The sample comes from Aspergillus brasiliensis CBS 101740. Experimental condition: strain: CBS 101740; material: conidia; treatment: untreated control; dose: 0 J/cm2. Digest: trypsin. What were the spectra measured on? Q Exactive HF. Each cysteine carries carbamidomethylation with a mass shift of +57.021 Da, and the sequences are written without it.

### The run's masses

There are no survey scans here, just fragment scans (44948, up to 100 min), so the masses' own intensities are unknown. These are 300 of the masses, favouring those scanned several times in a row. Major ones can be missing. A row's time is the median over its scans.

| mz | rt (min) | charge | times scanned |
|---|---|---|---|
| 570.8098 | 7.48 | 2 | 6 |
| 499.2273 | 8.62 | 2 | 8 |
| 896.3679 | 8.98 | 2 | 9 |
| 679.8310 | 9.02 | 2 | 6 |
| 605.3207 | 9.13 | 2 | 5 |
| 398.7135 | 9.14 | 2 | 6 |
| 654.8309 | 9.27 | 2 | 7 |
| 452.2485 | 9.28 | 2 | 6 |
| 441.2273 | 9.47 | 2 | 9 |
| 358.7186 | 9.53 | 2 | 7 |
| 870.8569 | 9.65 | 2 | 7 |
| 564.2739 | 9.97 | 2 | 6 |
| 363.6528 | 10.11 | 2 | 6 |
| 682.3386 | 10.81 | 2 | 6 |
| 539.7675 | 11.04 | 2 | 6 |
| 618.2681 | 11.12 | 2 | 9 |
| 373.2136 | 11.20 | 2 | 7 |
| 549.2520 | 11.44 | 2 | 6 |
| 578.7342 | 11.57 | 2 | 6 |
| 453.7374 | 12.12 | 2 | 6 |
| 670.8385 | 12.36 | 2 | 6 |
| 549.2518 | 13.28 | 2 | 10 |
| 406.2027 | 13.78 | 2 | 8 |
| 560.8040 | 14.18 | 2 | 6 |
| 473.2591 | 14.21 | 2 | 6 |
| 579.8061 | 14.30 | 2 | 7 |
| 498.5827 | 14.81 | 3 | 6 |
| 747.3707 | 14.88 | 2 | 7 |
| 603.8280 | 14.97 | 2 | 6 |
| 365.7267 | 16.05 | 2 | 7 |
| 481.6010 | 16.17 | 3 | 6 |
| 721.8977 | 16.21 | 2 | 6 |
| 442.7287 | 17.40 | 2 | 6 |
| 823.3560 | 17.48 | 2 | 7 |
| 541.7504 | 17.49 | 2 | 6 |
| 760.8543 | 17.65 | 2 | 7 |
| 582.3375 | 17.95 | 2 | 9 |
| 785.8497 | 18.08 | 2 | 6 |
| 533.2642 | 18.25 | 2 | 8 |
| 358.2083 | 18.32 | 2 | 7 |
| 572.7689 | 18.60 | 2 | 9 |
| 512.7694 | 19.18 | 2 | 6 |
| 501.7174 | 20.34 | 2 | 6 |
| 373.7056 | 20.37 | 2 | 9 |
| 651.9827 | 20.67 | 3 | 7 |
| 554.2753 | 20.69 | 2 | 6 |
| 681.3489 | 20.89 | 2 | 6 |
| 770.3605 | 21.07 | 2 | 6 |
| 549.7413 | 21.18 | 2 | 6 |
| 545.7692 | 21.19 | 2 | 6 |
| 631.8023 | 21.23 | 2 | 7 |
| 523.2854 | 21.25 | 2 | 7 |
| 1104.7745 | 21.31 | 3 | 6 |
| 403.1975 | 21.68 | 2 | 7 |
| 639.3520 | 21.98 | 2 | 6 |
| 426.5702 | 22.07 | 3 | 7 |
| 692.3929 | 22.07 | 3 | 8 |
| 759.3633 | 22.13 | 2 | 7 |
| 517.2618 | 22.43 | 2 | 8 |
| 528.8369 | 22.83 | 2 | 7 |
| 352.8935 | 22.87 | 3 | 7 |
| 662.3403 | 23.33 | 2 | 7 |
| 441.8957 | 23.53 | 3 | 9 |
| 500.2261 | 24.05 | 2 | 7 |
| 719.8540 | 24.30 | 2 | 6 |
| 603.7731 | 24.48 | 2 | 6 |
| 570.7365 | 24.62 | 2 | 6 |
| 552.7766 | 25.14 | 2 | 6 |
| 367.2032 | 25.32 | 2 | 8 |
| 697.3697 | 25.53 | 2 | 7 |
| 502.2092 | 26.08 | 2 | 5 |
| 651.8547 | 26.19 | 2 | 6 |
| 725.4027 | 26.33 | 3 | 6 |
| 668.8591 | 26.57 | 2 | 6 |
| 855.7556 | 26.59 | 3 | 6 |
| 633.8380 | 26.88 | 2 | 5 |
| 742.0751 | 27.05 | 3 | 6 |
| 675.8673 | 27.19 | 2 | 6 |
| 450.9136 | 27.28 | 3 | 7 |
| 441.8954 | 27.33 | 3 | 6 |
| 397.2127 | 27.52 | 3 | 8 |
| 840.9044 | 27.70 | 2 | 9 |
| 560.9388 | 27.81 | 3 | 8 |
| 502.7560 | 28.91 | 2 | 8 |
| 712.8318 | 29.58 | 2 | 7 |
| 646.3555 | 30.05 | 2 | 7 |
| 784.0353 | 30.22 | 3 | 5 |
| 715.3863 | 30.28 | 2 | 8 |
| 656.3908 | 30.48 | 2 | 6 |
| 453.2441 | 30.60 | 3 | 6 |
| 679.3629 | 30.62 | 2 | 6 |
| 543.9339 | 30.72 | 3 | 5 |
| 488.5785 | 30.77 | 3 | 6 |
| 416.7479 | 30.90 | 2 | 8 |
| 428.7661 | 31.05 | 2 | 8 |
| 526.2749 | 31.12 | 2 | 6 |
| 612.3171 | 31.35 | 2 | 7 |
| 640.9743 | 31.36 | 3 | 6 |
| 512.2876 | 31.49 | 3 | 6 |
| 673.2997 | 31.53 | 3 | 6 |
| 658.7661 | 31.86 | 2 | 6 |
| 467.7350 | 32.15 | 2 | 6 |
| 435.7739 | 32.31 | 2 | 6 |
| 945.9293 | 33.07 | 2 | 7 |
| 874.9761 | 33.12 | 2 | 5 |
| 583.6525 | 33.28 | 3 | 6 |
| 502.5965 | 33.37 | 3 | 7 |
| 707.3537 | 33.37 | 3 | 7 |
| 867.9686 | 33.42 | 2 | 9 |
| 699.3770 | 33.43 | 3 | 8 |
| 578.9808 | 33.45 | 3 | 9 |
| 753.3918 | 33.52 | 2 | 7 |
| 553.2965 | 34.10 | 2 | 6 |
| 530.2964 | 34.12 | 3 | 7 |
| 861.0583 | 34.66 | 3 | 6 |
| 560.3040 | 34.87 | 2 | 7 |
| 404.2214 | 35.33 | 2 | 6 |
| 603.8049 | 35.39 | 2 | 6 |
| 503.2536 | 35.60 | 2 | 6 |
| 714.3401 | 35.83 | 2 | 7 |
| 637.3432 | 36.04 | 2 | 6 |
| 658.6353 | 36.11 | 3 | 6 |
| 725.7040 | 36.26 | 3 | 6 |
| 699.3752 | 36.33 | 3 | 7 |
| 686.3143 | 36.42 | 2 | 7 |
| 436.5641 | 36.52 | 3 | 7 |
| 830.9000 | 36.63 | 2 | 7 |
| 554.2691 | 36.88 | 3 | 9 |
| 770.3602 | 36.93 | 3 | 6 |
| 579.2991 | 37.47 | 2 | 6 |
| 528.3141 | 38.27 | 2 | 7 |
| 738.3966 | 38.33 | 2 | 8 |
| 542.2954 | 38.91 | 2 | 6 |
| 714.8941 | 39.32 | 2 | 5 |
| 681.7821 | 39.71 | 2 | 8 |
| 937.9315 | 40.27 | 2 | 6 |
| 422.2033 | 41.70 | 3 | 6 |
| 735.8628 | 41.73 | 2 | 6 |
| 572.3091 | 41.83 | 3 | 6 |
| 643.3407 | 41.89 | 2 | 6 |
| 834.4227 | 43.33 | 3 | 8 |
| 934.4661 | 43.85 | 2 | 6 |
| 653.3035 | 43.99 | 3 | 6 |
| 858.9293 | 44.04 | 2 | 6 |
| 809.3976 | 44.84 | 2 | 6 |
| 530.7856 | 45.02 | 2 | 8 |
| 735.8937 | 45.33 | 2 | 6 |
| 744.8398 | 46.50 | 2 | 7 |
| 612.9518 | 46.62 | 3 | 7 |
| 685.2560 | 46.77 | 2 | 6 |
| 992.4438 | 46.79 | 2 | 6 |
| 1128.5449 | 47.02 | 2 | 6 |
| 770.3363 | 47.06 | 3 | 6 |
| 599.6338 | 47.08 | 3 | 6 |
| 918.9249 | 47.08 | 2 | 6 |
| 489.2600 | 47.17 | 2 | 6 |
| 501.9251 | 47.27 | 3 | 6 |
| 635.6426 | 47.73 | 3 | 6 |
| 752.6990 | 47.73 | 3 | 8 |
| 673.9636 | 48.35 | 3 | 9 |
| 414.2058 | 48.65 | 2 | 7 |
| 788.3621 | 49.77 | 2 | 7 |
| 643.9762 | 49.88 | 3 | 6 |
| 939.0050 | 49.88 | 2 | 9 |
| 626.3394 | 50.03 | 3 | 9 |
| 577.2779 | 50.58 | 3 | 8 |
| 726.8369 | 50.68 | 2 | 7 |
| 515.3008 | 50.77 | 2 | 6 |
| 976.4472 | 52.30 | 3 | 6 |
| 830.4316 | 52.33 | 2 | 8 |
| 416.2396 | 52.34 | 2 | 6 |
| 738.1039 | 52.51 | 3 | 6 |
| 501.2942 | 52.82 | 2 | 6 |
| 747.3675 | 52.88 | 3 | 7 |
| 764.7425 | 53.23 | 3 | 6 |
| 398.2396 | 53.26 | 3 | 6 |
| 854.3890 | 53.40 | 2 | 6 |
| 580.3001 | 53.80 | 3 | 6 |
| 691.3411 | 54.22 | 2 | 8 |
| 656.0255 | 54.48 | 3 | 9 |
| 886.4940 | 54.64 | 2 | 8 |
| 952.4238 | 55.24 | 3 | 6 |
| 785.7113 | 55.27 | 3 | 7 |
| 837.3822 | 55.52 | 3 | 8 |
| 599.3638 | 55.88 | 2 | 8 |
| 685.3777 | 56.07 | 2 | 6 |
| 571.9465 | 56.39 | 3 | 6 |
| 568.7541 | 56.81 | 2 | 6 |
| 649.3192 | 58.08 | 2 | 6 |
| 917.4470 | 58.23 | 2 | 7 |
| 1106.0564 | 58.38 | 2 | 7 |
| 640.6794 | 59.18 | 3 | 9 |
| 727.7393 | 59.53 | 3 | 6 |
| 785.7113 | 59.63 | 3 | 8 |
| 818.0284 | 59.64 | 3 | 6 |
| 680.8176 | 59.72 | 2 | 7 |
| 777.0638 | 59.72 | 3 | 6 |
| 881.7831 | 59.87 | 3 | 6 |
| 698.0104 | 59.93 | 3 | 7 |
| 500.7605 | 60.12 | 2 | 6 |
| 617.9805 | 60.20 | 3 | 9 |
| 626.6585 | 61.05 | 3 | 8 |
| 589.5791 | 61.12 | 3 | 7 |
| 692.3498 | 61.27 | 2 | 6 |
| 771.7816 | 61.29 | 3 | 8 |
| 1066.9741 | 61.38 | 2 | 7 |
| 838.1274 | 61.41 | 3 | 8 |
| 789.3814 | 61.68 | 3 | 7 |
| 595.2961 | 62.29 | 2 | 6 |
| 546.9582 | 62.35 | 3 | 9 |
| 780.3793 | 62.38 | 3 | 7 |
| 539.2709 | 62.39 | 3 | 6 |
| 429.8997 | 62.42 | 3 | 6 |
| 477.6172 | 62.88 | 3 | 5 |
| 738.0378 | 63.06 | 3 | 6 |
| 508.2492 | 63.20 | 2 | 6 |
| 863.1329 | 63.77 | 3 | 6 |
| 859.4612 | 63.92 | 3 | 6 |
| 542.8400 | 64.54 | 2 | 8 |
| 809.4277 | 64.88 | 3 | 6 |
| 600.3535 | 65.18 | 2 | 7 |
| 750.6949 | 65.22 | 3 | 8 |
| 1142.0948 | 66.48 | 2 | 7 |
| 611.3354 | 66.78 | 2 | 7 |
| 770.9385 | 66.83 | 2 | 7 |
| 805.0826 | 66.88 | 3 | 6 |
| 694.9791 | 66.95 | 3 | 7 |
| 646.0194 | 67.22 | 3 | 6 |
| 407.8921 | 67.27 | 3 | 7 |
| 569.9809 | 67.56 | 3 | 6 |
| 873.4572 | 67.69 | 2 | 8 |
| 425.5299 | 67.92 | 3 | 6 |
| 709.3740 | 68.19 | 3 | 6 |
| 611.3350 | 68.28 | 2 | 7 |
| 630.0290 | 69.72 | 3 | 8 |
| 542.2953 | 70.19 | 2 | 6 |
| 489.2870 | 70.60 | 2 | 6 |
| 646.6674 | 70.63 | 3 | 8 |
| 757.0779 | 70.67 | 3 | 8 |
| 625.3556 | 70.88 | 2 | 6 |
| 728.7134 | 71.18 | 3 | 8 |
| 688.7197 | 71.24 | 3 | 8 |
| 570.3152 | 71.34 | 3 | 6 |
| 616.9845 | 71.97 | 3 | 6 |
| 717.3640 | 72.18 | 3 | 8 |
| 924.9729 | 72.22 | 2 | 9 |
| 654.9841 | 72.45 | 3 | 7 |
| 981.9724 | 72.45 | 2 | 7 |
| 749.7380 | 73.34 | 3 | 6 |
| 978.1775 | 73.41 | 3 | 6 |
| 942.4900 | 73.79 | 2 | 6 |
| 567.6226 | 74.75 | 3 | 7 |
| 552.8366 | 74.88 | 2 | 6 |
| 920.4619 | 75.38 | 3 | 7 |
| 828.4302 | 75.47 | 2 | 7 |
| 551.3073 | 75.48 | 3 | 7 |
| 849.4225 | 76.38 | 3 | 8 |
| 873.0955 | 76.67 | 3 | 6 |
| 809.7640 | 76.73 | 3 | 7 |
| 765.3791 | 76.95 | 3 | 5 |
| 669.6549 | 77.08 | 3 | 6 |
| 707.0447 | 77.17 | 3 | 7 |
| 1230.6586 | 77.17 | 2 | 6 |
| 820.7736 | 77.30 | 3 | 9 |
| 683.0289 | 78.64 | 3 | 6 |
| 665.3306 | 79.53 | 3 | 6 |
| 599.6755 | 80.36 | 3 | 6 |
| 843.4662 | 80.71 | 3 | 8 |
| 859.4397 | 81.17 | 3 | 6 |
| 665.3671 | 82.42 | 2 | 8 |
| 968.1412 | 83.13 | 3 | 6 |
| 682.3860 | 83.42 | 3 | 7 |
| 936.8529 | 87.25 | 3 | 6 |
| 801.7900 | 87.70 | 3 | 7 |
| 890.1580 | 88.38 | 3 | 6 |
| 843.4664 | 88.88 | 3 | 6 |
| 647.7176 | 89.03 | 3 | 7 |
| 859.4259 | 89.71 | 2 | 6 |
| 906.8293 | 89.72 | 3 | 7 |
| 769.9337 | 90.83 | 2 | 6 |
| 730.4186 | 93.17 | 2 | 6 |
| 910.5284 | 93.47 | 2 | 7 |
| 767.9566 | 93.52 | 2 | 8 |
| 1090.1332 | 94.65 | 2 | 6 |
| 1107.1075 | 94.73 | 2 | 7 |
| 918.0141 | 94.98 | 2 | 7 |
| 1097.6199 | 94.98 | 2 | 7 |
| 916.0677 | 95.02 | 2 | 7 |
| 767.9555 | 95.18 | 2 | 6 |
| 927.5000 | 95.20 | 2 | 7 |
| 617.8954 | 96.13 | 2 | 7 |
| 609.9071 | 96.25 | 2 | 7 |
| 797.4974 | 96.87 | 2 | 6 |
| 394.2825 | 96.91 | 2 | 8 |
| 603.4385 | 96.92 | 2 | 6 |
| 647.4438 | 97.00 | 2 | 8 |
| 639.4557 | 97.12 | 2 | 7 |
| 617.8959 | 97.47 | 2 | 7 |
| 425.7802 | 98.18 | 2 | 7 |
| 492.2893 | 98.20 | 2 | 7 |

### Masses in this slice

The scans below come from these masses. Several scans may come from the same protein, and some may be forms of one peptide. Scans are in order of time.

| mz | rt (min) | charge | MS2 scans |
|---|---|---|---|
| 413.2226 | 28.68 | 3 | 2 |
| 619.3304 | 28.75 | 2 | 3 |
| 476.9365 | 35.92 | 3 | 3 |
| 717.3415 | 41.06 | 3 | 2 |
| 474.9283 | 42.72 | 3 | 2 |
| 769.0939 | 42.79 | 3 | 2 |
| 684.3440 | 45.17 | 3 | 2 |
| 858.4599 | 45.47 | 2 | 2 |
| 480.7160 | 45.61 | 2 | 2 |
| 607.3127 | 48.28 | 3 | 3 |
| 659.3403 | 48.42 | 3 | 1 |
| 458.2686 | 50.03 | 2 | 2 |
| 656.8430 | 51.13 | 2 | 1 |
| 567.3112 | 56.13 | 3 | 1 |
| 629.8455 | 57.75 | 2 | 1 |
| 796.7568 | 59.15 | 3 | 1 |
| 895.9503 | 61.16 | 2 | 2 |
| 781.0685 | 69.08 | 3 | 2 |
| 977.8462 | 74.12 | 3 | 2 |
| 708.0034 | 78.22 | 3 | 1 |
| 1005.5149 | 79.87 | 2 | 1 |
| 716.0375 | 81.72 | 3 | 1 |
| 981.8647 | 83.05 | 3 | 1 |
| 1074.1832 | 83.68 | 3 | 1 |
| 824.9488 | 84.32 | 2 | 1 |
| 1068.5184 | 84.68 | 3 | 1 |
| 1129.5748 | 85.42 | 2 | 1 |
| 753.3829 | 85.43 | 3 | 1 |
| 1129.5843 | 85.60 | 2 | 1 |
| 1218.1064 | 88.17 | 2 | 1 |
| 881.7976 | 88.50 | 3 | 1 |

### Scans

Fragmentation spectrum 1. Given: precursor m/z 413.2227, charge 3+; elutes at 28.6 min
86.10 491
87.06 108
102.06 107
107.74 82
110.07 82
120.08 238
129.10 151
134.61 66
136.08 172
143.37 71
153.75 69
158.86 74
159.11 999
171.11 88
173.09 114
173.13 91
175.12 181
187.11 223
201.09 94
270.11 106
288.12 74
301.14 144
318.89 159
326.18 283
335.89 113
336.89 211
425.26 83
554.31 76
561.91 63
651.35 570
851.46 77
Interpretation: SVEASIPEHLR
ID confidence: very strong, 99%
Source protein: Alpha-1,4 glucan phosphorylase (ASPBRDRAFT_671154, A0A1L9UPZ3)
Ions assigned:
  86.10 Imm-L/I
  102.06 Imm-E
  110.07 Imm-H
  159.11 a2
  173.09 EA-CO internal
  175.12 y1
  187.11 b2
  201.09 EA internal
  270.11 EAS-H2O internal
  288.12 EAS internal
  326.18 y5²⁺
  425.26 y3
  554.31 y4
  651.35 y5
  851.46 y7

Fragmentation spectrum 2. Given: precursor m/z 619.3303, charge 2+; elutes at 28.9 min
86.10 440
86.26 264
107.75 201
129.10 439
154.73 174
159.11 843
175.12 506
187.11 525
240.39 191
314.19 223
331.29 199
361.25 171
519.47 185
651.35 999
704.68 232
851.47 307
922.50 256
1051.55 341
The same neutral mass as scan 1, in a different charge state and at about the same time. Recurring here: that scan's b2, y1, y5 and y7.
Interpretation: SVEASIPEHLR
ID confidence: very strong, 99%
Source protein: Alpha-1,4 glucan phosphorylase (ASPBRDRAFT_671154, A0A1L9UPZ3)
Ions assigned:
  86.10 Imm-L/I
  159.11 a2
  175.12 y1
  187.11 b2
  651.35 y5
  851.47 y7
  922.50 y8
  1051.55 y9

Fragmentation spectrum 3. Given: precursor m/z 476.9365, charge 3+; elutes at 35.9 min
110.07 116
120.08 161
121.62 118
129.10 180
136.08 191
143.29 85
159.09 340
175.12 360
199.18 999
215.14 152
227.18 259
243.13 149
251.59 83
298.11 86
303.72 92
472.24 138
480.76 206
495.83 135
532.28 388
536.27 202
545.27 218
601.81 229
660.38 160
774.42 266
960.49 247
Interpretation: LIIEWNKTQQR
ID confidence: very strong, 99%
Source protein: Alpha-1,4 glucan phosphorylase (ASPBRDRAFT_671154, A0A1L9UPZ3)
Ions assigned:
  159.09 Imm-W
  175.12 y1
  199.18 a2
  215.14 IE-CO internal
  227.18 b2
  243.13 IE internal
  472.24 y7-NH3²⁺
  480.76 y7²⁺
  532.28 y4
  536.27 y8-H2O²⁺
  545.27 y8²⁺
  601.81 y9²⁺
  660.38 y5
  774.42 y6
  960.49 y7

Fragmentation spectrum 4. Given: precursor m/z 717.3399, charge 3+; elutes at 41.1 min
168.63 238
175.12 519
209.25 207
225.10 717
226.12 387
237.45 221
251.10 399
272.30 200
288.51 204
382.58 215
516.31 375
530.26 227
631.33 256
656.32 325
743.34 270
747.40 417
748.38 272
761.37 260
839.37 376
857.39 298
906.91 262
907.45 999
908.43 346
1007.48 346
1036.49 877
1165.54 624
Interpretation: HSINGFSNKEEFEDELVR
ID confidence: very strong, 99%
Source protein: Alpha-1,4 glucan phosphorylase (ASPBRDRAFT_671154, A0A1L9UPZ3)
Ions assigned:
  175.12 y1
  225.10 b2
  516.31 y4
  631.33 y5
  656.32 b6
  743.34 b7
  839.37 b8-H2O
  857.39 b8
  906.91 y15²⁺
  907.45 y7
  1036.49 y8
  1165.54 y9

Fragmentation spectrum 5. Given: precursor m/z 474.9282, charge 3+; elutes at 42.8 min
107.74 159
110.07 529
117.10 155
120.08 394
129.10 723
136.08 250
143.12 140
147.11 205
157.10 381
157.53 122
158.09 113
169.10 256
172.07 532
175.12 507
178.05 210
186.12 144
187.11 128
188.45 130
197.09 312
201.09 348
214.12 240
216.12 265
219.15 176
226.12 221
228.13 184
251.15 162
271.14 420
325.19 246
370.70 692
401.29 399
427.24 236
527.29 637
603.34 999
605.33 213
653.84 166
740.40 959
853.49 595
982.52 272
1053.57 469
Interpretation: VNGVAELHSDLLR
ID confidence: very strong, 99%
Source protein: Alpha-1,4 glucan phosphorylase (ASPBRDRAFT_671154, A0A1L9UPZ3)
Ions assigned:
  110.07 Imm-H
  129.10 GV-CO internal
  157.10 GV internal
  158.09 y1-NH3
  172.07 NG internal
  175.12 y1
  186.12 a2
  197.09 b2-NH3
  201.09 AE internal
  214.12 b2
  228.13 GVA internal
  251.15 LH internal
  271.14 b3
  370.70 y6²⁺
  401.29 y3
  427.24 y7²⁺
  527.29 y9²⁺
  603.34 y5
  605.33 y11²⁺
  653.84 y12-NH3²⁺
  740.40 y6
  853.49 y7
  982.52 y8
  1053.57 y9

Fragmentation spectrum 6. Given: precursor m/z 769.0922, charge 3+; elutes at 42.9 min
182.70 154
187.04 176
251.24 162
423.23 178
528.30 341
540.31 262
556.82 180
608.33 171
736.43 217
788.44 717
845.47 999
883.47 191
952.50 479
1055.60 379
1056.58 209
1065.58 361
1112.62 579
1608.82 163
Interpretation: KPSVGAPVSELQGPIGPGFSRPK
ID confidence: strong, 90%
Source protein: Alpha-1,4 glucan phosphorylase (ASPBRDRAFT_671154, A0A1L9UPZ3)
Ions assigned:
  423.23 y8²⁺
  528.30 y10²⁺
  540.31 b6
  556.82 y11²⁺
  736.43 b8
  788.44 y7
  845.47 y8
  883.47 y17²⁺
  952.50 b10
  1055.60 y10
  1065.58 b11
  1112.62 y11

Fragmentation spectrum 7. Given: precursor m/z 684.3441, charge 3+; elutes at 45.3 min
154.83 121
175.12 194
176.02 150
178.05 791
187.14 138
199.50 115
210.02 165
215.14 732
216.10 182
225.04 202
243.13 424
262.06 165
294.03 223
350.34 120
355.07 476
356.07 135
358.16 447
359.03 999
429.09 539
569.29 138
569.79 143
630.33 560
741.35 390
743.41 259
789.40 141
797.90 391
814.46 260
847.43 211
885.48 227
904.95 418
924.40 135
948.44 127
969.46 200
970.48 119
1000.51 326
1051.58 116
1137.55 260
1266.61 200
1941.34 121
Interpretation: IEDVISQEHDAALGNGGLGR
ID confidence: very strong, 99%
Source protein: Alpha-1,4 glucan phosphorylase (ASPBRDRAFT_671154, A0A1L9UPZ3)
Ions assigned:
  175.12 y1
  215.14 a2
  216.10 SQ internal
  243.13 b2
  358.16 b3
  569.29 y12²⁺
  569.79 y12²⁺ M+1
  630.33 y7
  741.35 y15²⁺
  743.41 y8
  789.40 y16-NH3²⁺
  797.90 y16²⁺
  814.46 y9
  847.43 y17²⁺
  885.48 y10
  904.95 y18²⁺
  969.46 y19²⁺
  1000.51 y11
  1266.61 y13

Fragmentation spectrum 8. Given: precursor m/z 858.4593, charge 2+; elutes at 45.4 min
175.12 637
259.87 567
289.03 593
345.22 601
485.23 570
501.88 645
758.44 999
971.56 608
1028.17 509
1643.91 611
Interpretation: ALDNAM[+15.9949]LNVGLKDVAR
ID confidence: strong, 90%
Source protein: Alpha-1,4 glucan phosphorylase (ASPBRDRAFT_671154, A0A1L9UPZ3)
Ions assigned:
  175.12 y1
  345.22 y3
  485.23 b5
  758.44 y7
  971.56 y9

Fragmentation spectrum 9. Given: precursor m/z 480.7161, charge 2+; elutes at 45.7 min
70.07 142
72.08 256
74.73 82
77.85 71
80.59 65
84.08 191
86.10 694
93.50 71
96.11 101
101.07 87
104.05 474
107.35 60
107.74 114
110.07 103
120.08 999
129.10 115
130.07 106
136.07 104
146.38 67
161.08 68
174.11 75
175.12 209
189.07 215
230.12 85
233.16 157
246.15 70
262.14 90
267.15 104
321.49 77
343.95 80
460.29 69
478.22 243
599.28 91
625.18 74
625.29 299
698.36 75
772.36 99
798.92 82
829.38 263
Interpretation: MGFFSTDR
ID confidence: very strong, 99%
Source protein: Alpha-1,4 glucan phosphorylase (ASPBRDRAFT_671154, A0A1L9UPZ3)
Ions assigned:
  104.05 Imm-M
  120.08 Imm-F
  161.08 a2
  175.12 y1
  189.07 b2
  478.22 y4
  625.29 y5
  772.36 y6
  829.38 y7

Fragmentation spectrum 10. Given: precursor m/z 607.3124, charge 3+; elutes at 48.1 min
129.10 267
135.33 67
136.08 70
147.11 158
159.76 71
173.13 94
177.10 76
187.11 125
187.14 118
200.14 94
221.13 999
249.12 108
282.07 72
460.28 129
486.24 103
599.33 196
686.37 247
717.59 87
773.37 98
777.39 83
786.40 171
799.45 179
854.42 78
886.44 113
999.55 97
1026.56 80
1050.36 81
Interpretation: TFGYTNHTVLPEALEK
ID confidence: strong, 90%
Source protein: Alpha-1,4 glucan phosphorylase (ASPBRDRAFT_671154, A0A1L9UPZ3)
Ions assigned:
  129.10 y1-H2O
  136.08 Imm-Y
  147.11 y1
  221.13 a2
  249.12 b2
  460.28 y4
  686.37 y6
  777.39 y14-H2O²⁺
  786.40 y14²⁺
  799.45 y7

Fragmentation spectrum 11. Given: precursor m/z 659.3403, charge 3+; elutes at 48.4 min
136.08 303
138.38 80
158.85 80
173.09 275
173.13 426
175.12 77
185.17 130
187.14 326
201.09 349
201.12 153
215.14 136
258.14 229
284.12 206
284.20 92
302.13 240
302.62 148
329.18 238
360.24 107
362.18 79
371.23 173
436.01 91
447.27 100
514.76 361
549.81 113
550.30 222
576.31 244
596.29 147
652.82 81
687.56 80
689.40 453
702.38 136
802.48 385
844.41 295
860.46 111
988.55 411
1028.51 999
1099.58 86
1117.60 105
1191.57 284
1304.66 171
Interpretation: AETISAVLYPNDNLDRGK
ID confidence: strong, 90%
Source protein: Alpha-1,4 glucan phosphorylase (ASPBRDRAFT_671154, A0A1L9UPZ3)
Ions assigned:
  136.08 Imm-Y
  173.09 a2
  187.14 TI-CO internal
  201.09 b2
  215.14 TI internal
  258.14 SAV internal
  284.12 b3-H2O
  284.20 AVL internal
  302.13 b3
  360.24 y3
  371.23 ISAV internal
  514.76 y9²⁺
  596.29 y10²⁺
  702.38 y6
  1028.51 y9
  1191.57 y10
  1304.66 y11
Likely interfering peptide: SLQWLLESGRK, charge 2, m/z 658.87; its peaks: b2 201.12, b3 329.18, y4 447.27, y5 576.31, y8 988.55

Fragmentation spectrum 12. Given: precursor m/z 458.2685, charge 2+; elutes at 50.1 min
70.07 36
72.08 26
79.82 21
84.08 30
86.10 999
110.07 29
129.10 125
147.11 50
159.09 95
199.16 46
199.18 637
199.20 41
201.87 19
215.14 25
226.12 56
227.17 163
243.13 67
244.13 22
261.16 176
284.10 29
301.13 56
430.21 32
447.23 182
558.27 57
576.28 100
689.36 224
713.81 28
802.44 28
Compared with scan 3, this peptide measures about 513.27 Da lighter. The peaks in common include that scan's b2. Shifted by that mass: that scan's y5 to 147.11 (y1 here), y6 to 261.16 (y2 here), y7 to 447.23 (y3 here).
Interpretation: LIIEWNK
ID confidence: very strong, 99%
Source protein: Alpha-1,4 glucan phosphorylase (ASPBRDRAFT_671154, A0A1L9UPZ3)
Ions assigned:
  84.08 Imm-K-NH3
  86.10 Imm-L/I
  129.10 y1-H2O
  147.11 y1
  159.09 Imm-W
  199.18 a2
  215.14 IE-CO internal
  227.17 b2
  243.13 IE internal
  244.13 y2-NH3
  261.16 y2
  301.13 WN internal
  430.21 y3-NH3
  447.23 y3
  558.27 y4-H2O
  576.28 y4
  689.36 y5
  802.44 y6

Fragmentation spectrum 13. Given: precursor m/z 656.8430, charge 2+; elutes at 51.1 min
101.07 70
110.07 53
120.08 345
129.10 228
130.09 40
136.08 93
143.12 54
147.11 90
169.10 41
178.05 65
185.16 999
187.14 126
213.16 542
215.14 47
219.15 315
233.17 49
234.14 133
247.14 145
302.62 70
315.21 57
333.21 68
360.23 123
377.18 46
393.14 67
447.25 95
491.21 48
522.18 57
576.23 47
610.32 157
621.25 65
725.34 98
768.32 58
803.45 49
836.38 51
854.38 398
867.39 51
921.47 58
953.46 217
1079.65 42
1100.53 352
Interpretation: VIFVEDYNVSK
ID confidence: very strong, 99%
Source protein: Alpha-1,4 glucan phosphorylase (ASPBRDRAFT_671154, A0A1L9UPZ3)
Ions assigned:
  120.08 Imm-F
  129.10 y1-H2O
  130.09 y1-NH3
  136.08 Imm-Y
  147.11 y1
  185.16 a2
  213.16 b2
  219.15 FV-CO internal
  234.14 y2
  247.14 FV internal
  315.21 y3-H2O
  333.21 y3
  360.23 b3
  377.18 YNV internal
  393.14 DYN internal
  447.25 y4
  491.21 FVED internal
  522.18 EDYN internal
  610.32 y5
  725.34 y6
  836.38 y7-H2O
  854.38 y7
  953.46 y8
  1100.53 y9

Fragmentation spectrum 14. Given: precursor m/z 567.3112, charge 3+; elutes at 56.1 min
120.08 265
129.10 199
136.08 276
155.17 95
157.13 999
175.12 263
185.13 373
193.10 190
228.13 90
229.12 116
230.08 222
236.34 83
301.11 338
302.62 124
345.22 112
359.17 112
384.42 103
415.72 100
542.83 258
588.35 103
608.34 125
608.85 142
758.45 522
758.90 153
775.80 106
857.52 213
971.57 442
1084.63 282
Compared with scan 8, the neutral mass is about 15.99 Da lighter. Recurring here: scan 8's y1, y3, y7 and y9.
Interpretation: ALDNAMLNVGLKDVAR
ID confidence: very strong, 99%
Source protein: Alpha-1,4 glucan phosphorylase (ASPBRDRAFT_671154, A0A1L9UPZ3)
Ions assigned:
  157.13 a2
  175.12 y1
  185.13 b2
  228.13 LN internal
  229.12 LD internal
  230.08 DN internal
  301.11 DNA internal
  345.22 y3
  359.17 MLN internal
  542.83 y10²⁺
  588.35 y5
  608.34 y11²⁺
  608.85 y11²⁺ M+1
  758.45 y7
  857.52 y8
  971.57 y9
  1084.63 y10

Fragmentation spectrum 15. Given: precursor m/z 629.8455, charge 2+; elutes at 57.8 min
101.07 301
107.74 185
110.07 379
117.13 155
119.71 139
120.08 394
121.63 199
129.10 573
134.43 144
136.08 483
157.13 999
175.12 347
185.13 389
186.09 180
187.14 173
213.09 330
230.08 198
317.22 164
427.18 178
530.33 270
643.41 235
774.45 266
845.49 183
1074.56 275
Against scan 14, the neutral mass is about 441.24 Da lighter. Recurring here: scan 14's b2. Shifted by that mass: scan 14's y7 to 317.22 (y3 here), y9 to 530.33 (y5 here), y10 to 643.41 (y6 here).
Interpretation: ALDNAMLNVGLK
ID confidence: very strong, 99%
Source protein: Alpha-1,4 glucan phosphorylase (ASPBRDRAFT_671154, A0A1L9UPZ3)
Ions assigned:
  129.10 y1-H2O
  157.13 a2
  185.13 b2
  317.22 y3
  530.33 y5
  643.41 y6
  774.45 y7
  845.49 y8
  1074.56 y10

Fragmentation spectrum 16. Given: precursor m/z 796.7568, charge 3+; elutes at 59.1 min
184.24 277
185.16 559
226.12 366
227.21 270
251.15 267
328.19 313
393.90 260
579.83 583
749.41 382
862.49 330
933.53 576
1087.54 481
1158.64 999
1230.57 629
Interpretation: HIKETTGYSVNPQALFDIQVK
ID confidence: strong, 90%
Source protein: Alpha-1,4 glucan phosphorylase (ASPBRDRAFT_671154, A0A1L9UPZ3)
Ions assigned:
  226.12 PQ internal
  251.15 b2
  579.83 y10²⁺
  749.41 y6
  862.49 y7
  933.53 y8
  1158.64 y10

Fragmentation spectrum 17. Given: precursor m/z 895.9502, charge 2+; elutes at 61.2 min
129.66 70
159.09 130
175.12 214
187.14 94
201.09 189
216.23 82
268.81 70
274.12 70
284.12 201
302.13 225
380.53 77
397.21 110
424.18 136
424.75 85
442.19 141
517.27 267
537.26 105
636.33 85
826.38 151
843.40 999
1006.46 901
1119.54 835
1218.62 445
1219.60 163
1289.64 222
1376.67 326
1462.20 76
Relative to scan 11, this peptide measures about 185.11 Da lighter. Shared peaks include scan 11's b2 and b3. Moved by the same mass: scan 11's y3 to 175.12 (y1 here), y6 to 517.27 (y4 here), y9 to 843.40 (y7 here), y10 to 1006.46 (y8 here), y11 to 1119.54 (y9 here).
Interpretation: AETISAVLYPNDNLDR
ID confidence: very strong, 99%
Source protein: Alpha-1,4 glucan phosphorylase (ASPBRDRAFT_671154, A0A1L9UPZ3)
Ions assigned:
  175.12 y1
  201.09 b2
  284.12 b3-H2O
  302.13 b3
  397.21 b4-H2O
  517.27 y4
  826.38 y7-NH3
  843.40 y7
  1006.46 y8
  1119.54 y9
  1218.62 y10
  1289.64 y11
  1376.67 y12

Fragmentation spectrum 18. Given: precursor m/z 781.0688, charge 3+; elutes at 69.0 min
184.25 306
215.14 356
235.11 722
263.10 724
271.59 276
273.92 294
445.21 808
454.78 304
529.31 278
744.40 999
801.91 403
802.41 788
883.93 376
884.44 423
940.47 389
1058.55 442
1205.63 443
Interpretation: DFVTIYGPDKFTNVTNGVTPR
ID confidence: strong, 90%
Source protein: Alpha-1,4 glucan phosphorylase (ASPBRDRAFT_671154, A0A1L9UPZ3)
Ions assigned:
  215.14 TI internal
  235.11 a2
  263.10 b2
  445.21 b4-H2O
  529.31 y5
  744.40 y7
  801.91 y15²⁺
  940.47 y9-NH3
  1058.55 y10
  1205.63 y11

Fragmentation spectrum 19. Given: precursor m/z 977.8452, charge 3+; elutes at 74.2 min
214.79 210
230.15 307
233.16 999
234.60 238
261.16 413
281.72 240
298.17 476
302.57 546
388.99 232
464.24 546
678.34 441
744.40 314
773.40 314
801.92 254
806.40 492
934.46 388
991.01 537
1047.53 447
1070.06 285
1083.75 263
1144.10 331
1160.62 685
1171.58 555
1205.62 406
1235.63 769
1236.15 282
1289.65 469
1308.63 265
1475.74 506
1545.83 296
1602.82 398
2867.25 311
Relative to scan 18, the neutral mass is about 590.33 Da heavier. Recurring here: that scan's y7, y11 and y15²⁺.
Interpretation: TTLFKDFVTIYGPDKFTNVTNGVTPR
ID confidence: weak, 60%
Competing matches: other (weak, 40%)
Source protein: Alpha-1,4 glucan phosphorylase (ASPBRDRAFT_671154, A0A1L9UPZ3), if the peptide is right
Ions assigned:
  298.17 b3-H2O
  744.40 y7
  773.40 y14²⁺
  801.92 y15²⁺
  1205.62 y11
  1545.83 y14
  1602.82 y15
Likely interfering peptide: FLEQQNQVLQTKWELLQQVDTSTR, charge 3, m/z 978.18; its peaks: b2 261.16, y4 464.24, y6 678.34, y7 806.40, y8 934.46, y10 1160.62

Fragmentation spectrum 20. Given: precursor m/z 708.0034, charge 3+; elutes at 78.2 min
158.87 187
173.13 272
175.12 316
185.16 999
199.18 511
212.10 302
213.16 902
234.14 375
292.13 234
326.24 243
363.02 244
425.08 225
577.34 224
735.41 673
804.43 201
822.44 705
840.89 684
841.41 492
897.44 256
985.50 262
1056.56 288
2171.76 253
Interpretation: SLYNCDELAAYSGTALAFR
ID confidence: strong, 90%
Source protein: Alpha-1,4 glucan phosphorylase (ASPBRDRAFT_671154, A0A1L9UPZ3)
Ions assigned:
  173.13 a2
  175.12 y1
  577.34 y5
  735.41 y7
  804.43 y8-H2O
  822.44 y8
  985.50 y9

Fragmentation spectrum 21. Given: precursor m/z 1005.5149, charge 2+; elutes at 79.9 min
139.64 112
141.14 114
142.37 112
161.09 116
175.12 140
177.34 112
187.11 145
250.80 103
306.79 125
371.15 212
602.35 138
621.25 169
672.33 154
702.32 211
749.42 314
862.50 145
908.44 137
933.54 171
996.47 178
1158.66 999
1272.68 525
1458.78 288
Compared with scan 16, the neutral mass is about 378.23 Da lighter. The peaks in common include that scan's y6, y7, y8 and y10.
Interpretation: ETTGYSVNPQALFDIQVK
ID confidence: strong, 90%
Source protein: Alpha-1,4 glucan phosphorylase (ASPBRDRAFT_671154, A0A1L9UPZ3)
Ions assigned:
  187.11 SV internal
  371.15 b4-H2O
  602.35 y5
  621.25 b6-H2O
  672.33 PQALFD internal
  749.42 y6
  862.50 y7
  933.54 y8
  1158.66 y10
  1272.68 y11
  1458.78 y13

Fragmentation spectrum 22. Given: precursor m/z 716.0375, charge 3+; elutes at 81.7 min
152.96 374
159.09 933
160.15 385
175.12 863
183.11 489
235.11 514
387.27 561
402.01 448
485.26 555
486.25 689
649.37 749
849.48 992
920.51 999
Interpretation: LKQQYFWCAASLFDIVR as its M+1 isotope
ID confidence: strong, 90%
Source protein: Alpha-1,4 glucan phosphorylase (ASPBRDRAFT_671154, A0A1L9UPZ3)
Ions assigned:
  159.09 Imm-W
  175.12 y1
  387.27 y3
  649.37 y5
  849.48 y7
  920.51 y8

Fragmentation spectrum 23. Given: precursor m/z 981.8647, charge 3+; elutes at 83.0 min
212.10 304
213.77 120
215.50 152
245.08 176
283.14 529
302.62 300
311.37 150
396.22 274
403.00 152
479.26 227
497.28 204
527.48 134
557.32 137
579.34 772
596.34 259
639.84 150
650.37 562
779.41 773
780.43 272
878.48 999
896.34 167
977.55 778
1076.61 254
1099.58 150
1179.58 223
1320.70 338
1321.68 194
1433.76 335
Interpretation: TIPNALTVTLNDGTVLDEVVVEAPLGHR
ID confidence: strong, 90%
Source protein: 2-methylcitrate dehydratase (ASPBRDRAFT_46365, A0A1L9UBK0)
Ions assigned:
  212.10 PN internal
  245.08 DE internal
  283.14 PNA internal
  396.22 IPNA internal
  479.26 b5-H2O
  497.28 b5
  579.34 y5
  596.34 PNALTV internal
  650.37 y6
  779.41 y7
  878.48 y8
  977.55 y9
  1076.61 y10
  1320.70 y12
  1433.76 y13

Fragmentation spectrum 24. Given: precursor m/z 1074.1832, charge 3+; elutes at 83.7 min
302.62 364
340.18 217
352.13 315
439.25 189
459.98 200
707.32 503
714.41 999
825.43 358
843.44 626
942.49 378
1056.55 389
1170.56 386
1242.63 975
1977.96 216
Interpretation: M[+15.9949]GFFSTDRVINEYAESIWNVEPLEVEK as its M+2 isotope
ID confidence: strong, 90%
Source protein: Alpha-1,4 glucan phosphorylase (ASPBRDRAFT_671154, A0A1L9UPZ3)
Ions assigned:
  340.18 EPL internal
  352.13 b3
  439.25 VEPL internal
  707.32 b12²⁺
  714.41 y6
  825.43 y7-H2O
  843.44 y7
  1056.55 y9
  1170.56 b10
  1242.63 y10

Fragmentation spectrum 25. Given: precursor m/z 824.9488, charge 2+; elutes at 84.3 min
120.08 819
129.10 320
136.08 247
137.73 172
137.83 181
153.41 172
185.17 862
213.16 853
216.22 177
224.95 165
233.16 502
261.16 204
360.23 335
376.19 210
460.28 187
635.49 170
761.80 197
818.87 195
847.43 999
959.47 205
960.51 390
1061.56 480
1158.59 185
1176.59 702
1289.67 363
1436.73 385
Interpretation: LVFLDTLGCGLEALK
ID confidence: very strong, 99%
Source protein: 2-methylcitrate dehydratase (ASPBRDRAFT_46365, A0A1L9UBK0)
Ions assigned:
  120.08 Imm-F
  129.10 y1-H2O
  185.17 a2
  213.16 b2
  233.16 FL-CO internal
  261.16 FL internal
  360.23 b3
  376.19 FLD internal
  460.28 y4
  847.43 y8
  960.51 y9
  1061.56 y10
  1158.59 y11-H2O
  1176.59 y11
  1289.67 y12
  1436.73 y13

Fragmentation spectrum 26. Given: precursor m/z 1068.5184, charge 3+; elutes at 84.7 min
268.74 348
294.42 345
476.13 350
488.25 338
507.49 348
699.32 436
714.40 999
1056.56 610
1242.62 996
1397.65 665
Interpretation: MGFFSTDRVINEYAESIWNVEPLEVEK as its M+1 isotope
ID confidence: weak, 60%
Competing matches: other (weak, 40%)
Source protein: Alpha-1,4 glucan phosphorylase (ASPBRDRAFT_671154, A0A1L9UPZ3), if the peptide is right
Ions assigned:
  699.32 b12²⁺
  714.40 y6
  1056.56 y9
  1242.62 y10
  1397.65 b12

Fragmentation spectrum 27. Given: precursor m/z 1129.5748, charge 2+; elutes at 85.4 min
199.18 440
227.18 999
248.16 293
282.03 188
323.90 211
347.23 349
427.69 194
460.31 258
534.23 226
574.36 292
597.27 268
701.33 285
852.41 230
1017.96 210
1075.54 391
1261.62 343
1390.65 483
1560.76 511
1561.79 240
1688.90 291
Interpretation: ILIDNEGLEWDEAWNIVTK
ID confidence: very strong, 99%
Source protein: Alpha-1,4 glucan phosphorylase (ASPBRDRAFT_671154, A0A1L9UPZ3)
Ions assigned:
  199.18 a2
  227.18 b2
  248.16 y2
  347.23 y3
  460.31 y4
  574.36 y5
  1075.54 y9
  1261.62 y10
  1390.65 y11
  1560.76 y13

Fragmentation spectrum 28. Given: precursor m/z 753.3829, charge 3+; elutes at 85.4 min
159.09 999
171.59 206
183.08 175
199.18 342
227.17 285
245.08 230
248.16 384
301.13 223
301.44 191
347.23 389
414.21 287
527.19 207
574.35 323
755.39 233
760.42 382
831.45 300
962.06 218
The same neutral mass as scan 27, at another charge and at about the same time. Recurring here: that scan's b2, y2, y3 and y5.
Interpretation: ILIDNEGLEWDEAWNIVTK
ID confidence: strong, 90%
Source protein: Alpha-1,4 glucan phosphorylase (ASPBRDRAFT_671154, A0A1L9UPZ3)
Ions assigned:
  159.09 Imm-W
  199.18 a2
  227.17 b2
  245.08 DE internal
  248.16 y2
  301.13 WN internal
  347.23 y3
  414.21 WNI internal
  574.35 y5
  755.39 b7
  760.42 y6

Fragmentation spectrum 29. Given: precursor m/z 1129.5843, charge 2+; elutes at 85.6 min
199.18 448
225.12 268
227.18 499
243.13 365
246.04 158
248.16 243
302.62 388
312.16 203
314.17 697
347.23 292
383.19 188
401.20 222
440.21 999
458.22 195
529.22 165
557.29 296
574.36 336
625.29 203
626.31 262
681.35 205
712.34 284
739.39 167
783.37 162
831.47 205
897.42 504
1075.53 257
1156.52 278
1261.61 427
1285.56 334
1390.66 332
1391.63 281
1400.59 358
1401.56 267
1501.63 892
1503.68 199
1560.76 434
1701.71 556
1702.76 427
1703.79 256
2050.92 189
The same precursor as scan 27 and at about the same time. Shared peaks include scan 27's b2, y2, y3, y5, y9, y10, y11 and y13.
Interpretation: ILIDNEGLEWDEAWNIVTK
ID confidence: strong, 90%
Source protein: Alpha-1,4 glucan phosphorylase (ASPBRDRAFT_671154, A0A1L9UPZ3)
Ions assigned:
  199.18 a2
  227.18 b2
  248.16 y2
  347.23 y3
  574.36 y5
  681.35 b6-NH3
  831.47 y7
  1075.53 y9
  1261.61 y10
  1390.66 y11
  1560.76 y13

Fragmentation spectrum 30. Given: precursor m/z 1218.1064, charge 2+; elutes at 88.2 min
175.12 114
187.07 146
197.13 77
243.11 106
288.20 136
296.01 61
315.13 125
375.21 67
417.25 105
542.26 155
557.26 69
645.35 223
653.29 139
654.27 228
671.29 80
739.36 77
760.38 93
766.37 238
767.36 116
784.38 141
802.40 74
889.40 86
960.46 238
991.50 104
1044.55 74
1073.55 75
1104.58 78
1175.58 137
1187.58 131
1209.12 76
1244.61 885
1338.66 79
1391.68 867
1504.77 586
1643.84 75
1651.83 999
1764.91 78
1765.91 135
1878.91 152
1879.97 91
Interpretation: EIGEQNIFLFGNLAEDVEELR
ID confidence: very strong, 99%
Source protein: Alpha-1,4 glucan phosphorylase (ASPBRDRAFT_671154, A0A1L9UPZ3)
Ions assigned:
  175.12 y1
  187.07 GE internal
  243.11 QN internal
  288.20 y2
  315.13 GEQ internal
  417.25 y3
  557.26 b5
  645.35 y5
  653.29 b6-H2O
  654.27 b6-NH3
  671.29 b6
  760.38 y6
  766.37 b7-H2O
  767.36 b7-NH3
  784.38 b7
  960.46 y8
  1073.55 y9
  1187.58 y10
  1244.61 y11
  1391.68 y12
  1504.77 y13
  1651.83 y14
  1764.91 y15
  1765.91 y15 M+1

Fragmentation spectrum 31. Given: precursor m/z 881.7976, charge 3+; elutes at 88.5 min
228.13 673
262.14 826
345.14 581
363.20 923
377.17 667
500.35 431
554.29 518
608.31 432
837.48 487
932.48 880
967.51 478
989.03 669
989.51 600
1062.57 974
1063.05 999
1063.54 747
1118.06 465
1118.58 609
Interpretation: LGGYQFLTDLTLLDRLEAFVDDK as its M+1 isotope
ID confidence: strong, 90%
Source protein: Alpha-1,4 glucan phosphorylase (ASPBRDRAFT_671154, A0A1L9UPZ3)
Ions assigned:
  228.13 b3
  262.14 y2
  377.17 y3
  989.03 y17²⁺
  1062.57 y18²⁺

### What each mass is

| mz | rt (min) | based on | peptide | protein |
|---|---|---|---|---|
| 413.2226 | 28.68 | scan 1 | SVEASIPEHLR | Alpha-1,4 glucan phosphorylase (A0A1L9UPZ3) |
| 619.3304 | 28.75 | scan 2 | SVEASIPEHLR | Alpha-1,4 glucan phosphorylase (A0A1L9UPZ3) |
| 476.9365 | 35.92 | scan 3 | LIIEWNKTQQR | Alpha-1,4 glucan phosphorylase (A0A1L9UPZ3) |
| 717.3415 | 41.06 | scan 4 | HSINGFSNKEEFEDELVR | Alpha-1,4 glucan phosphorylase (A0A1L9UPZ3) |
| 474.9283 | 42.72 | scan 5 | VNGVAELHSDLLR | Alpha-1,4 glucan phosphorylase (A0A1L9UPZ3) |
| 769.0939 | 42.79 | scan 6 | KPSVGAPVSELQGPIGPGFSRPK | Alpha-1,4 glucan phosphorylase (A0A1L9UPZ3) |
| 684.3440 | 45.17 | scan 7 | IEDVISQEHDAALGNGGLGR | Alpha-1,4 glucan phosphorylase (A0A1L9UPZ3) |
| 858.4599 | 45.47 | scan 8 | ALDNAM[+15.9949]LNVGLKDVAR | Alpha-1,4 glucan phosphorylase (A0A1L9UPZ3) |
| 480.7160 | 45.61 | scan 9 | MGFFSTDR | Alpha-1,4 glucan phosphorylase (A0A1L9UPZ3) |
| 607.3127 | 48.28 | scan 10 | TFGYTNHTVLPEALEK | Alpha-1,4 glucan phosphorylase (A0A1L9UPZ3) |
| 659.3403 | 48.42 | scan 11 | AETISAVLYPNDNLDRGK | Alpha-1,4 glucan phosphorylase (A0A1L9UPZ3) |
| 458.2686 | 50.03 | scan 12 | LIIEWNK | Alpha-1,4 glucan phosphorylase (A0A1L9UPZ3) |
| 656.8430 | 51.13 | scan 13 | VIFVEDYNVSK | Alpha-1,4 glucan phosphorylase (A0A1L9UPZ3) |
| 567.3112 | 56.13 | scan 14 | ALDNAMLNVGLKDVAR | Alpha-1,4 glucan phosphorylase (A0A1L9UPZ3) |
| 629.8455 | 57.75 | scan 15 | ALDNAMLNVGLK | Alpha-1,4 glucan phosphorylase (A0A1L9UPZ3) |
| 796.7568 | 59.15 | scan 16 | HIKETTGYSVNPQALFDIQVK | Alpha-1,4 glucan phosphorylase (A0A1L9UPZ3) |
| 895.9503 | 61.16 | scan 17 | AETISAVLYPNDNLDR | Alpha-1,4 glucan phosphorylase (A0A1L9UPZ3) |
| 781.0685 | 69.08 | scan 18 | DFVTIYGPDKFTNVTNGVTPR | Alpha-1,4 glucan phosphorylase (A0A1L9UPZ3) |
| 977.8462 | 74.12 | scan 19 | TTLFKDFVTIYGPDKFTNVTNGVTPR (uncertain) | Alpha-1,4 glucan phosphorylase (A0A1L9UPZ3), if the peptide is right |
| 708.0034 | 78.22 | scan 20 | SLYNCDELAAYSGTALAFR | Alpha-1,4 glucan phosphorylase (A0A1L9UPZ3) |
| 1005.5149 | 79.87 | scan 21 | ETTGYSVNPQALFDIQVK | Alpha-1,4 glucan phosphorylase (A0A1L9UPZ3) |
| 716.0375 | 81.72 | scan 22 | LKQQYFWCAASLFDIVR as its M+1 isotope | Alpha-1,4 glucan phosphorylase (A0A1L9UPZ3) |
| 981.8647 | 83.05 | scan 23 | TIPNALTVTLNDGTVLDEVVVEAPLGHR | 2-methylcitrate dehydratase (A0A1L9UBK0) |
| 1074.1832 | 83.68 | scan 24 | M[+15.9949]GFFSTDRVINEYAESIWNVEPLEVEK as its M+2 isotope | Alpha-1,4 glucan phosphorylase (A0A1L9UPZ3) |
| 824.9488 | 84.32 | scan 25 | LVFLDTLGCGLEALK | 2-methylcitrate dehydratase (A0A1L9UBK0) |
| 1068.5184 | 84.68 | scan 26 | MGFFSTDRVINEYAESIWNVEPLEVEK as its M+1 isotope (uncertain) | Alpha-1,4 glucan phosphorylase (A0A1L9UPZ3), if the peptide is right |
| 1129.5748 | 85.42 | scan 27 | ILIDNEGLEWDEAWNIVTK | Alpha-1,4 glucan phosphorylase (A0A1L9UPZ3) |
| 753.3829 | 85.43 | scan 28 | ILIDNEGLEWDEAWNIVTK | Alpha-1,4 glucan phosphorylase (A0A1L9UPZ3) |
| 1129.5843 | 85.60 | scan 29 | ILIDNEGLEWDEAWNIVTK | Alpha-1,4 glucan phosphorylase (A0A1L9UPZ3) |
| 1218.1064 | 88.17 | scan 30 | EIGEQNIFLFGNLAEDVEELR | Alpha-1,4 glucan phosphorylase (A0A1L9UPZ3) |
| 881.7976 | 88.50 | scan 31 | LGGYQFLTDLTLLDRLEAFVDDK as its M+1 isotope | Alpha-1,4 glucan phosphorylase (A0A1L9UPZ3) |

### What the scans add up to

- Scans 1, 2, 3, 4, 5, 6, 7, 8, 9, 10, 11, 12, 13, 14, 15, 16, 17, 18, 20, 21, 22, 24, 27, 28, 29, 30 and 31: 23 peptides of Alpha-1,4 glucan phosphorylase (ASPBRDRAFT_671154, A0A1L9UPZ3). These scans cover residues 11-33, 48-58, 64-81, 90-108, 111-121, 142-157, 167-186, 325-342, 346-362, 397-431, 497-509, 515-535, 553-575, 595-615, 692-702, 752-772 and 855-881 of its 881 residues. Scans 19 and 26 may belong here too.
- Scans 23 and 25: 2 peptides of 2-methylcitrate dehydratase (ASPBRDRAFT_46365, A0A1L9UBK0). These scans cover residues 100-114 and 470-497 of its 558 residues.